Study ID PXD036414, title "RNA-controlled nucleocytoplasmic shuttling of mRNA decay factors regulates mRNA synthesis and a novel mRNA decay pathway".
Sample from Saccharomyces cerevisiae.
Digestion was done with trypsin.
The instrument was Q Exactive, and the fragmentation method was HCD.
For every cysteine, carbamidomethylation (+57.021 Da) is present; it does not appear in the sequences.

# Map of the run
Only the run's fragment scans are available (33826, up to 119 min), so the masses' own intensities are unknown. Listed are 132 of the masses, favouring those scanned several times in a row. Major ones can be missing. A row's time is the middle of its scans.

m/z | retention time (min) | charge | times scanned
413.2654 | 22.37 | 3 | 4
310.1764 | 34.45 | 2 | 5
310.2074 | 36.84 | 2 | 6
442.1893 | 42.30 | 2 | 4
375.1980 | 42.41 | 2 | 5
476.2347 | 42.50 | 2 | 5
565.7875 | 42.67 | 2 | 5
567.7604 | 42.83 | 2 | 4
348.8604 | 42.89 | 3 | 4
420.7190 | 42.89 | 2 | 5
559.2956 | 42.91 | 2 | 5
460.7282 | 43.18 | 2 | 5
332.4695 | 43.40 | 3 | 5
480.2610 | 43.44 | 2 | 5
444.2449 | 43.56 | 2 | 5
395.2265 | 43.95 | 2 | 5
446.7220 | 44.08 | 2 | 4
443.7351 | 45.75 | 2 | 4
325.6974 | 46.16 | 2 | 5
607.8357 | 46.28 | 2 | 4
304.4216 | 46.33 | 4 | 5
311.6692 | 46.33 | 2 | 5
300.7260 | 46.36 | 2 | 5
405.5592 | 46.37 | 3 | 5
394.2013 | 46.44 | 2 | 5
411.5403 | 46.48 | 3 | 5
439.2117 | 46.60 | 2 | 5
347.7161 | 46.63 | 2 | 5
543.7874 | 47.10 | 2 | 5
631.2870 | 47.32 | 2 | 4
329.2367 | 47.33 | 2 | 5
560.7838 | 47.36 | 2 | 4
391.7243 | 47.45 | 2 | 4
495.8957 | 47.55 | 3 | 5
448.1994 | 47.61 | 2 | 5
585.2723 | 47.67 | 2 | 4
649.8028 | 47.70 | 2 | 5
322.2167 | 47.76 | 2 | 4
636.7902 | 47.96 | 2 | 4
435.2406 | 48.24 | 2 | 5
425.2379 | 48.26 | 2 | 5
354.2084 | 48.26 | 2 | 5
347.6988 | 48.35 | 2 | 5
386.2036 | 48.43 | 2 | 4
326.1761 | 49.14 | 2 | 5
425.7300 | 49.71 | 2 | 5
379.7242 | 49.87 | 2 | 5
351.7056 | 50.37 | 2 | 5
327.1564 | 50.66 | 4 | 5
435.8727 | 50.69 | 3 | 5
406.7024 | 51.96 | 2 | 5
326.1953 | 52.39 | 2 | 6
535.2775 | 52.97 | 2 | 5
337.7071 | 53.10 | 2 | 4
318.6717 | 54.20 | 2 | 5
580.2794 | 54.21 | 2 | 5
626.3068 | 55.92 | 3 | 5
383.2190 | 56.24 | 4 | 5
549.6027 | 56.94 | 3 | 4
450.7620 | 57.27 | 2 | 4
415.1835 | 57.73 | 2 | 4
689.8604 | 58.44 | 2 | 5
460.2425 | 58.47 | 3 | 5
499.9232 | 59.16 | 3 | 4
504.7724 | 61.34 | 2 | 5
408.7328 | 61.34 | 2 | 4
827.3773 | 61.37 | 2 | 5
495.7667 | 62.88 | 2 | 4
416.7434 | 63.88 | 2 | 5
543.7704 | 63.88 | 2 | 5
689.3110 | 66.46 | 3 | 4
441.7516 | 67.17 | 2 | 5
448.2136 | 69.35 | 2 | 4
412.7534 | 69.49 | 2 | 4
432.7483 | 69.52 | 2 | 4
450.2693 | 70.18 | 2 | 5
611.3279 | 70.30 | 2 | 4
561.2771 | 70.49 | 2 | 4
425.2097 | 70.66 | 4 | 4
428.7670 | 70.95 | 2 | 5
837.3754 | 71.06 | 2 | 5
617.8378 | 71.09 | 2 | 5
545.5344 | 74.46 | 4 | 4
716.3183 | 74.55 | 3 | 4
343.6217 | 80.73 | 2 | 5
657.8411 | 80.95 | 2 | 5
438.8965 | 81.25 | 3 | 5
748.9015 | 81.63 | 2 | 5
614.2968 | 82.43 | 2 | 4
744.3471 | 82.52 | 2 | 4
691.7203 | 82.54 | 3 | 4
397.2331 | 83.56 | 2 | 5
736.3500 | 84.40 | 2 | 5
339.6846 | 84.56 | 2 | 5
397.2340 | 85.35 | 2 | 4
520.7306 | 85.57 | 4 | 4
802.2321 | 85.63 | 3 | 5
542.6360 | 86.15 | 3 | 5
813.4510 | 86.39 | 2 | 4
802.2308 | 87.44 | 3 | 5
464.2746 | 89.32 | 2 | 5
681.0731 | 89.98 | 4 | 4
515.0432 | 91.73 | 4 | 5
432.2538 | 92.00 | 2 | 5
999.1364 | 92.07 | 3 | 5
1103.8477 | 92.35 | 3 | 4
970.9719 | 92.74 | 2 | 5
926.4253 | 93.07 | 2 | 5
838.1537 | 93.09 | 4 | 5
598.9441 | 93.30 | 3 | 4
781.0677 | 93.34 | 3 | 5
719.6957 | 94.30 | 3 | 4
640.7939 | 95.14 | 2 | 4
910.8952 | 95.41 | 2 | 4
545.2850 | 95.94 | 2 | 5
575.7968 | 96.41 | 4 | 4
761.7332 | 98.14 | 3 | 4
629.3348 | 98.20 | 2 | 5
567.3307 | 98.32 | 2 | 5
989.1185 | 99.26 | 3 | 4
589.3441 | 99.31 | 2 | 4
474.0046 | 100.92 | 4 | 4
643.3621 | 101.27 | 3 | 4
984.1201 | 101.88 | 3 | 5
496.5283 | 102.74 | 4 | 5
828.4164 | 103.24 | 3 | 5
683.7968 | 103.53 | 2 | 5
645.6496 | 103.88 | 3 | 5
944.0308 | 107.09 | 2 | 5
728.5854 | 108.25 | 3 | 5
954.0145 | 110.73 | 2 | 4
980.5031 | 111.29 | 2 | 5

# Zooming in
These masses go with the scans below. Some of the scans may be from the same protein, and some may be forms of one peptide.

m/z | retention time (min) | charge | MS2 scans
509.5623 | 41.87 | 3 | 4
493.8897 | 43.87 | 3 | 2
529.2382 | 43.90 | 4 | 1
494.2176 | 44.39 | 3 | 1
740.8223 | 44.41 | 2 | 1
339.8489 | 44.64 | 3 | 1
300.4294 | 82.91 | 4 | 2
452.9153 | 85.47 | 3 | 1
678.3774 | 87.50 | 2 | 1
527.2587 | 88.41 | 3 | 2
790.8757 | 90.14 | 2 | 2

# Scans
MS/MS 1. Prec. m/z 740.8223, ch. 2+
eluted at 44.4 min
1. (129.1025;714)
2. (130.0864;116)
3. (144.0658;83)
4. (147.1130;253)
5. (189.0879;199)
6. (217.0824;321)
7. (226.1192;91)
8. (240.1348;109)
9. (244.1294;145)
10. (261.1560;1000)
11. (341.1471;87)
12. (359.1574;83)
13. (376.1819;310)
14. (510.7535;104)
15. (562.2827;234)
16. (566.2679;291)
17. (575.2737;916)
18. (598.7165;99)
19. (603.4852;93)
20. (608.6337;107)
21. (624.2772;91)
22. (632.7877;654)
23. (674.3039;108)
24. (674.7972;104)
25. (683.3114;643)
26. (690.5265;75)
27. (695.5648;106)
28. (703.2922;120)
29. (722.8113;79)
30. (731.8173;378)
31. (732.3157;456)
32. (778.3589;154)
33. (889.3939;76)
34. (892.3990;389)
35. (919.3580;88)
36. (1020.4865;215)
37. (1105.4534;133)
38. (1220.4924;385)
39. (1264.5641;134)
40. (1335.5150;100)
Identified fragments: y1-H2O = 129.10 | y1-NH3 = 130.09 | y1 = 147.11 | a2 = 189.09 | b2 = 217.08 | y2-NH3 = 244.13 | y2 = 261.16 | y3-NH3 = 359.16 | y3 = 376.18 | y9 2+ = 510.75 | y5 = 562.28 | y10-H2O 2+ = 566.27 | y10 2+ = 575.27 | y11-NH3 2+ = 624.28 | y11 2+ = 632.79 | y6-NH3 = 674.30 | y12-NH3 2+ = 674.80 | y12 2+ = 683.31 | b6 = 703.29 | parent-H2O 2+ = 731.82 | parent-NH3 2+ = 732.32 | y7 = 778.36 | y8 = 892.40 | b8 = 919.36 | y9 = 1020.49 | b10 = 1105.45 | b11 = 1220.49 | y11 = 1264.56
Matches:
1) DTN[Deamidated]EKNSESVDNK - 99%
Protein: 5'-3' exoribonuclease 1 (XRN1, P22147)

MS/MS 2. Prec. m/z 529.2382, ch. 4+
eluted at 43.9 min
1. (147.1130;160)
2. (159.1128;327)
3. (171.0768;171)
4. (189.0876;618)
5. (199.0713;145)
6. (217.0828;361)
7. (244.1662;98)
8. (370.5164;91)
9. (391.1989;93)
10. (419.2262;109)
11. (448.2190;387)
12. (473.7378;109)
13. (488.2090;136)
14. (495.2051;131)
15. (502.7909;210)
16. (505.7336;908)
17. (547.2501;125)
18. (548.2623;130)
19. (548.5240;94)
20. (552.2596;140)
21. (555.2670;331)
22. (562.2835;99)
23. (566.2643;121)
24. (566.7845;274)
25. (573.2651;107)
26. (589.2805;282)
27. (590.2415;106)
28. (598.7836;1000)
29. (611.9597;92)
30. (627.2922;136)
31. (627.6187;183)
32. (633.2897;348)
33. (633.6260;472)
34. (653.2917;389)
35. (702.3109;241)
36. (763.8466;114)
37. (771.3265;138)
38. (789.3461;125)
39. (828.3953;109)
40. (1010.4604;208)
Identified fragments: y1 = 147.11 | a2 = 189.09 | b2-H2O = 199.07 | b2 = 217.08 | y10 3+ = 370.52 | y7 2+ = 391.20 | y4 = 419.23 | y8 2+ = 448.22 | y9-CH4SO 2+ = 473.74 | y9 2+ = 505.73 | y15 3+ = 552.26 | y10 2+ = 555.27 | y5 = 566.26 | y11-CH4SO 2+ = 566.78 | y11 2+ = 598.78 | y17 3+ = 633.29 | y17 3+ iso1 = 633.63 | y6 = 653.29 | b6 = 702.31 | y14 2+ = 763.85 | b7-H2O = 771.33 | b7 = 789.35 | y9 = 1010.46
Matches:
1) DTNEKNSESVDNKSM[Oxidation]GSQK - 99%
Protein: 5'-3' exoribonuclease 1 (XRN1, P22147)

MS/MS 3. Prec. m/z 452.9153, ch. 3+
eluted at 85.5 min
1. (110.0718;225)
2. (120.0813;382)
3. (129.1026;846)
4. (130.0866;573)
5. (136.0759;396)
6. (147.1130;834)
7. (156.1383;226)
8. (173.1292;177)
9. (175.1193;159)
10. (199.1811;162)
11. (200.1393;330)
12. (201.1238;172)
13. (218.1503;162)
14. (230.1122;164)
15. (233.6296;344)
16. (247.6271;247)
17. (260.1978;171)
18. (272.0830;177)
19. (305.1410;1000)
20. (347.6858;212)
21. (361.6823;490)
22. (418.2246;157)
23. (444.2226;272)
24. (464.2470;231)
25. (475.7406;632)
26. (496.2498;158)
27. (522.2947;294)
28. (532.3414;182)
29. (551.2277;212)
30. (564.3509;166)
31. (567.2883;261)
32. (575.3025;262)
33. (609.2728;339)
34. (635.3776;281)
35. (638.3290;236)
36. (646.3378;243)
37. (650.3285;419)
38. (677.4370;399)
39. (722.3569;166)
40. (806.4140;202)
Identified fragments: imm(H) = 110.07 | imm(F) = 120.08 | y1-H2O = 129.10 | y1-NH3 = 130.09 | y1 = 147.11 | b4 2+ = 247.63 | y2 = 260.20 | b5 2+ = 305.14 | b6 2+ = 361.68 | b7 2+ = 418.22 | b8 2+ = 475.74 | y4 = 522.29 | b5 = 609.27 | y5 = 635.38 | b6 = 722.36
Matches:
1) ERAHDLLN[Deamidated]FIK - 98%
Protein: 5'-3' exoribonuclease 1 (XRN1, P22147)

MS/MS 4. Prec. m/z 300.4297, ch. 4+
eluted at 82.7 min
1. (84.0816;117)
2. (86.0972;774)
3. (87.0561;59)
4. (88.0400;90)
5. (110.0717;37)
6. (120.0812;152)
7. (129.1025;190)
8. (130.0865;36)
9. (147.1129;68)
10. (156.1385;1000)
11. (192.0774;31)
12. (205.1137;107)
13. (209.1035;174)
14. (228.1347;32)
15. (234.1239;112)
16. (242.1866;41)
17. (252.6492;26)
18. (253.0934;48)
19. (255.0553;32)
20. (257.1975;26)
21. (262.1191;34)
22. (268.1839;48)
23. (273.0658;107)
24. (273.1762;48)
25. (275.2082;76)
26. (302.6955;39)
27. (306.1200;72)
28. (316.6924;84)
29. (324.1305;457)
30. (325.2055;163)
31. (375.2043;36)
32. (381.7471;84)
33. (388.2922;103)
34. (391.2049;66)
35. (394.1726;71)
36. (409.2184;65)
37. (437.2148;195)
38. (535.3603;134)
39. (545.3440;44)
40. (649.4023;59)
Identified fragments: imm(K-NH3) = 84.08 | imm(L/I) = 86.10 | imm(N) = 87.06 | imm(D) = 88.04 | imm(H) = 110.07 | imm(F) = 120.08 | y1-H2O = 129.10 | y1-NH3 = 130.09 | y1 = 147.11 | b2 = 209.10 | internal LN = 228.13 | internal NF-CO = 234.12 | internal IK = 242.19 | internal HD = 253.09 | y2-H2O = 257.20 | internal NF = 262.12 | y4 2+ = 268.18 | y2 = 275.21 | b3-H2O = 306.12 | y5-NH3 2+ = 316.69 | b3 = 324.13 | y5 2+ = 325.21 | internal LNF = 375.20 | y6 2+ = 381.75 | y3 = 388.29 | a4 = 409.22 | b4 = 437.21 | y4 = 535.36 | y5 = 649.40
Matches:
1) AHDLLNFIKK - 99%
Protein: 5'-3' exoribonuclease 1 (XRN1, P22147)

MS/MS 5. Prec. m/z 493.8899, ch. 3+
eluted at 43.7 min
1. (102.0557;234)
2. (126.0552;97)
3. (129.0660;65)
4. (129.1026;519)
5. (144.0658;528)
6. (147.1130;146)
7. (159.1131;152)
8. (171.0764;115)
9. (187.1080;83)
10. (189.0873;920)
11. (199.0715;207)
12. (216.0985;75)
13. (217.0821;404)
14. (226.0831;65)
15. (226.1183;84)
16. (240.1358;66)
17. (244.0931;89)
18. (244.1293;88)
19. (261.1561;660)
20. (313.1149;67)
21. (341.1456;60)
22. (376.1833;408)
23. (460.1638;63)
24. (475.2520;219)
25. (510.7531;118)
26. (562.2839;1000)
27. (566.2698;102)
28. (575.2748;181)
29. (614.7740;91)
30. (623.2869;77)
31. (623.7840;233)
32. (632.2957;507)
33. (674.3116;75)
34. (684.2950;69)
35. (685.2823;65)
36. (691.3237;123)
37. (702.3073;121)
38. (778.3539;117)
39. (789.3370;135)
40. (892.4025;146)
Against scan 1, this peptide measures about 0.98 Da lighter. Shared peaks include scan 1's y1, y2, y3, y5, y7, y8, y9 2+ and y10 2+. Shifted by that mass, divided by the ion's charge: scan 1's b6 to 702.31, y11 2+ to 632.30.
Identified fragments: imm(E) = 102.06 | y1-H2O = 129.10 | y1 = 147.11 | internal SV-CO = 159.11 | internal SV = 187.11 | a2 = 189.09 | b2-H2O = 199.07 | internal TN = 216.10 | b2 = 217.08 | internal NE-H2O = 226.08 | internal NE = 244.09 | y2-NH3 = 244.13 | y2 = 261.16 | b3-H2O = 313.11 | y3 = 376.18 | b4 = 460.16 | y4 = 475.25 | y9 2+ = 510.75 | y5 = 562.28 | y10-H2O 2+ = 566.27 | y10 2+ = 575.27 | y11-H2O 2+ = 623.29 | y11-NH3 2+ = 623.78 | y11 2+ = 632.30 | a6 = 674.31 | b6-H2O = 684.30 | b6-NH3 = 685.28 | y6 = 691.32 | b6 = 702.31 | y7 = 778.35 | b7 = 789.34 | y8 = 892.40
Matches:
1) DTNEKNSESVDNK - 99%
Protein: 5'-3' exoribonuclease 1 (XRN1, P22147)

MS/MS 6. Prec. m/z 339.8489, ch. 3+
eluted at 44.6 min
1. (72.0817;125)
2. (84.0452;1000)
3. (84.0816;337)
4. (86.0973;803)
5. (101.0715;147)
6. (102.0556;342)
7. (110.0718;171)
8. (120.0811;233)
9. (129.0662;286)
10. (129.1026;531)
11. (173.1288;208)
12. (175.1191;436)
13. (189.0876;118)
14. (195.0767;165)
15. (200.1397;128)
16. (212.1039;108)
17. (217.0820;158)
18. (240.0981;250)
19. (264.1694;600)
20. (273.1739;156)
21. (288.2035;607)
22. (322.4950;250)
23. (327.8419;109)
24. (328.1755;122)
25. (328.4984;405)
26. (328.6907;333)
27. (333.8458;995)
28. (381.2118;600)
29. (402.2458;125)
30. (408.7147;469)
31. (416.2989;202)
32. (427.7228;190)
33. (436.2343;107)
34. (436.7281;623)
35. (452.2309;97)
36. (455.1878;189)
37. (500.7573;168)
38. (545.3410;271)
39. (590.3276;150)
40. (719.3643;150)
Identified fragments: imm(E-H2O) = 84.05 | imm(K-NH3) = 84.08 | imm(L/I) = 86.10 | a1 = 101.07 | imm(E) = 102.06 | y1 = 175.12 | internal SE-CO = 189.09 | y3-NH3 2+ = 200.14 | internal SE = 217.08 | b2-NH3 = 240.10 | y4-H2O 2+ = 264.17 | y4 2+ = 273.17 | y2 = 288.20 | y5-H2O 2+ = 328.69 | parent-H2O 3+ = 333.85 | y6 2+ = 381.21 | y3 = 416.30 | y7-H2O 2+ = 436.23 | y7-NH3 2+ = 436.73 | b4-H2O = 455.19 | y4 = 545.34
Matches:
1) QQSEEKLR - 99%
Protein: 5'-3' exoribonuclease 1 (XRN1, P22147)

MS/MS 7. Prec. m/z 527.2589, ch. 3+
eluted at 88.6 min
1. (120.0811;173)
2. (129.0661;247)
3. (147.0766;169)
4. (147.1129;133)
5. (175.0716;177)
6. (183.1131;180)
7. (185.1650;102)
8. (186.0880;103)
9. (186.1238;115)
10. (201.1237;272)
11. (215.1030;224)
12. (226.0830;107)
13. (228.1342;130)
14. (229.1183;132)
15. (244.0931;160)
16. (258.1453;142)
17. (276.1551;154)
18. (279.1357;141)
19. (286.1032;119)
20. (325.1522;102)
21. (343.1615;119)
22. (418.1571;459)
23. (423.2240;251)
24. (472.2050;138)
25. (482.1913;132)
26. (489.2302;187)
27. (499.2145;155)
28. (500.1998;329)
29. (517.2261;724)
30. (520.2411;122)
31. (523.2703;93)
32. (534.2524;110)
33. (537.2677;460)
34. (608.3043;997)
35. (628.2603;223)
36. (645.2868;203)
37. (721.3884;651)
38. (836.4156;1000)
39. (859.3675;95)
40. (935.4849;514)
Identified fragments: imm(F) = 120.08 | a2 = 147.08 | y1 = 147.11 | b2 = 175.07 | internal AN = 186.09 | internal DL-CO = 201.12 | internal VD = 215.10 | internal EN-H2O = 226.08 | internal VQ = 228.13 | internal DL = 229.12 | internal EN = 244.09 | y2-H2O = 258.15 | y2 = 276.16 | b3-H2O = 286.10 | internal ENV-H2O = 325.15 | internal ENV = 343.16 | b4 = 418.16 | y3 = 423.22 | a5 = 489.23 | b5-H2O = 499.21 | b5-NH3 = 500.20 | b5 = 517.23 | y4-NH3 = 520.24 | y9-H2O 2+ = 523.27 | y4 = 537.27 | y5 = 608.30 | b6-NH3 = 628.26 | b6 = 645.29 | y6 = 721.39 | y7 = 836.42 | y8 = 935.48
Matches:
1) SSENVQVDLANFEK - 99%
Protein: 5'-3' exoribonuclease 1 (XRN1, P22147)

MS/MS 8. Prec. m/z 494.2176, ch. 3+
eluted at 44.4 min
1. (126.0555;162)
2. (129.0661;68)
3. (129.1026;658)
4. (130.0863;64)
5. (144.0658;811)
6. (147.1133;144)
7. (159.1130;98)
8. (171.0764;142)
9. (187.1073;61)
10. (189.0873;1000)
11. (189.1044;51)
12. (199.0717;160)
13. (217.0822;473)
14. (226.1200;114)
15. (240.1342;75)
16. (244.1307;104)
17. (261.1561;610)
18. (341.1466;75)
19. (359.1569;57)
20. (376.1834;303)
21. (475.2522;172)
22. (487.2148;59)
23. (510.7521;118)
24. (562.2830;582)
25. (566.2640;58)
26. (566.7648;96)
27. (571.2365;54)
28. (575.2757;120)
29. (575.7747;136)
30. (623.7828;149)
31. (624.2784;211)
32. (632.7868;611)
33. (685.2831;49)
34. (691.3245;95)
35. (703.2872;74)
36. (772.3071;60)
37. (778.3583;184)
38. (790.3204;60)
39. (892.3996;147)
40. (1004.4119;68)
The same neutral mass as scan 1, at another charge and at about the same time. The peaks in common include scan 1's y2, y3, y5, y7, y8, y9 2+, y10 2+ and y11 2+.
Identified fragments: y1-H2O = 129.10 | y1-NH3 = 130.09 | y1 = 147.11 | internal SV-CO = 159.11 | internal SV = 187.11 | a2 = 189.09 | b2-H2O = 199.07 | b2 = 217.08 | y2-NH3 = 244.13 | y2 = 261.16 | y3-NH3 = 359.16 | y3 = 376.18 | y4 = 475.25 | internal N[Deamidated]EKN = 487.21 | y9 2+ = 510.75 | y5 = 562.28 | y10-H2O 2+ = 566.26 | y10-NH3 2+ = 566.76 | b5-H2O = 571.24 | y10 2+ = 575.28 | y10 2+ iso1 = 575.77 | y11-H2O 2+ = 623.78 | y11-NH3 2+ = 624.28 | y11 2+ = 632.79 | b6-H2O = 685.28 | y6 = 691.32 | b6 = 703.29 | b7-H2O = 772.31 | y7 = 778.36 | b7 = 790.32 | y8 = 892.40
Matches:
1) DTN[Deamidated]EKNSESVDNK - 98%
Protein: 5'-3' exoribonuclease 1 (XRN1, P22147)

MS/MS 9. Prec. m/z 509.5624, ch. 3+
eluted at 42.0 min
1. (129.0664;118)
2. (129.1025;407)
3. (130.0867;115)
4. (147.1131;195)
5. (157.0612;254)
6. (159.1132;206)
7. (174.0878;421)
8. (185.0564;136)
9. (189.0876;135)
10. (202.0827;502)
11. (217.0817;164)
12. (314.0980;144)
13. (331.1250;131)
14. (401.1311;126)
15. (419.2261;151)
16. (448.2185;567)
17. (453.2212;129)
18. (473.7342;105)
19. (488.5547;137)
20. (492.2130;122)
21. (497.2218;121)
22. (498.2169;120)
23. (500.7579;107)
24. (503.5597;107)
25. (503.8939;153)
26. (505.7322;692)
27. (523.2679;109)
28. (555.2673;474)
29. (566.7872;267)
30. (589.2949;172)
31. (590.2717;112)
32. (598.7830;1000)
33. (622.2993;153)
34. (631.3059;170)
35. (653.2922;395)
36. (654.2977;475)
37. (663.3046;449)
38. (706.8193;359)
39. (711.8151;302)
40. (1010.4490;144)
Relative to scan 2, this peptide measures about 587.26 Da lighter. Shared peaks include scan 2's y1, y4, y6, y8 2+, y9, y9 2+, y10 2+ and y11 2+. Moved by the same mass: scan 2's b7 to 202.08 (b2 here).
Identified fragments: y1-H2O = 129.10 | y1-NH3 = 130.09 | y1 = 147.11 | a2 = 174.09 | b2-NH3 = 185.06 | internal SE-CO = 189.09 | b2 = 202.08 | internal SE = 217.08 | b3-NH3 = 314.10 | b3 = 331.13 | b4-NH3 = 401.13 | y4 = 419.23 | y8 2+ = 448.22 | y9-CH4SO 2+ = 473.73 | y9-NH3 2+ = 497.22 | parent-H2O 3+ = 503.56 | parent-H2O 3+ iso1 = 503.89 | y9 2+ = 505.73 | y10-CH4SO 2+ = 523.27 | y10 2+ = 555.27 | y11-CH4SO 2+ = 566.79 | y6-CH4SO = 589.29 | y11-NH3 2+ = 590.27 | y11 2+ = 598.78 | y12-CH4SO 2+ = 631.31 | y6 = 653.29 | y12-H2O 2+ = 654.30 | y12 2+ = 663.30 | y13 2+ = 706.82 | y9 = 1010.45
Matches:
1) NSESVDNKSM[Oxidation]GSQK - 99%
Protein: 5'-3' exoribonuclease 1 (XRN1, P22147)

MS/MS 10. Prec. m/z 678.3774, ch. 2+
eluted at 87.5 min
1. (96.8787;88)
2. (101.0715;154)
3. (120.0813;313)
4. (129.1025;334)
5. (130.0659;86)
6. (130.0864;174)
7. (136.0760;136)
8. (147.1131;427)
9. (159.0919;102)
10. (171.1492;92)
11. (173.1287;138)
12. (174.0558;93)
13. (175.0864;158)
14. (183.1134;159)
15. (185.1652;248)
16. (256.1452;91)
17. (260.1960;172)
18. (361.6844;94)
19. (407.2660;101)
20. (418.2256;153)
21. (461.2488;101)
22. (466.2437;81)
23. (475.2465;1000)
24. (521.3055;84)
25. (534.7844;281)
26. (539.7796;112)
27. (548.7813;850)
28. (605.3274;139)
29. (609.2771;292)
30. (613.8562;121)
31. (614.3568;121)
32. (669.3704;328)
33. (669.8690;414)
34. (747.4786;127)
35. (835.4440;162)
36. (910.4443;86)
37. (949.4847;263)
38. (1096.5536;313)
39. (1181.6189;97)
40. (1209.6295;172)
Against scan 3, this peptide measures about 0.98 Da lighter. Recurring here: that scan's b5, b6 2+, b7 2+, y1 and y2. Moved by the same mass, divided by the ion's charge: scan 3's b8 2+ to 475.25, y4 to 521.31.
Identified fragments: imm(F) = 120.08 | y1-H2O = 129.10 | y1-NH3 = 130.09 | y1 = 147.11 | y2 = 260.20 | b6 2+ = 361.68 | y3 = 407.27 | b7 2+ = 418.23 | b8-H2O 2+ = 466.24 | b8 2+ = 475.25 | y4 = 521.31 | b9-H2O 2+ = 539.78 | b9 2+ = 548.78 | b10 2+ = 605.33 | b5 = 609.28 | y10 2+ = 613.86 | y10 2+ iso1 = 614.36 | parent-H2O 2+ = 669.37 | parent-NH3 2+ = 669.87 | y6 = 747.48 | b7 = 835.44 | b8 = 949.48 | b9 = 1096.55 | b10 = 1209.63
Matches:
1) ERAHDLLNFIK - 99%
Protein: 5'-3' exoribonuclease 1 (XRN1, P22147)

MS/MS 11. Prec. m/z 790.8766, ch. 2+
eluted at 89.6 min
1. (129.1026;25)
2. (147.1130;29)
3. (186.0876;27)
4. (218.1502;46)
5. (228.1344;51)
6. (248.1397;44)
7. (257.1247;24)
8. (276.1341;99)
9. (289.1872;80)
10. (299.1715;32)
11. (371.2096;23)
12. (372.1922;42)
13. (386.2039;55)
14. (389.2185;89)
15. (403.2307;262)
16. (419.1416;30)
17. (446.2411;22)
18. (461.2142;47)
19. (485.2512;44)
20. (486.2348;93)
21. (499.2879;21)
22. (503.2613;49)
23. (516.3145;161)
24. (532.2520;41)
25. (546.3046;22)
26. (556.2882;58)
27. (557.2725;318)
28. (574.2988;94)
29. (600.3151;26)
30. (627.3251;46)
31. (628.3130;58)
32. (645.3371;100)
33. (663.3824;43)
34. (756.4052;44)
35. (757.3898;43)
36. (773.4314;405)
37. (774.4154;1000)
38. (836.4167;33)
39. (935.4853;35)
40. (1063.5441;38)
Relative to scan 7, the neutral mass is about 0.98 Da heavier. Shared peaks include that scan's y1, y7 and y8. Moved by the same mass: scan 7's b4 to 419.14.
Identified fragments: y1-H2O = 129.10 | y1 = 147.11 | b4 = 419.14 | y7 = 836.42 | y8 = 935.49 | y9 = 1063.54
Matches:
1) SSEN[Deamidated]VQVDLANFEK - 80%
Protein: 5'-3' exoribonuclease 1 (XRN1, P22147), if the peptide is right

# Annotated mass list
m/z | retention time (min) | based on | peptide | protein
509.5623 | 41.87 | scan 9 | NSESVDNKSM[Oxidation]GSQK | XRN1
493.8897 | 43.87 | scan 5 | DTNEKNSESVDNK | XRN1
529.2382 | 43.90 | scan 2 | DTNEKNSESVDNKSM[Oxidation]GSQK | XRN1
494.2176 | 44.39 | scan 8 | DTN[Deamidated]EKNSESVDNK | XRN1
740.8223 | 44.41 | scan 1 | DTN[Deamidated]EKNSESVDNK | XRN1
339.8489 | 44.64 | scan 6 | QQSEEKLR | XRN1
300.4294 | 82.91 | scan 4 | AHDLLNFIKK | XRN1
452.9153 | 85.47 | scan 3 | ERAHDLLN[Deamidated]FIK | XRN1
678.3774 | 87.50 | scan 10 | ERAHDLLNFIK | XRN1
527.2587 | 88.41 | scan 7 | SSENVQVDLANFEK | XRN1
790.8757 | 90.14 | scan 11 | SSEN[Deamidated]VQVDLANFEK (uncertain) | XRN1, if the peptide is right

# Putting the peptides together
- Scans 1, 2, 3, 4, 5, 6, 7, 8, 9 and 10: 7 peptides of 5'-3' exoribonuclease 1 (XRN1, P22147). These scans cover residues 1273-1280, 1282-1312 and 1329-1342 of its 1528 residues. Scan 11 may belong here too.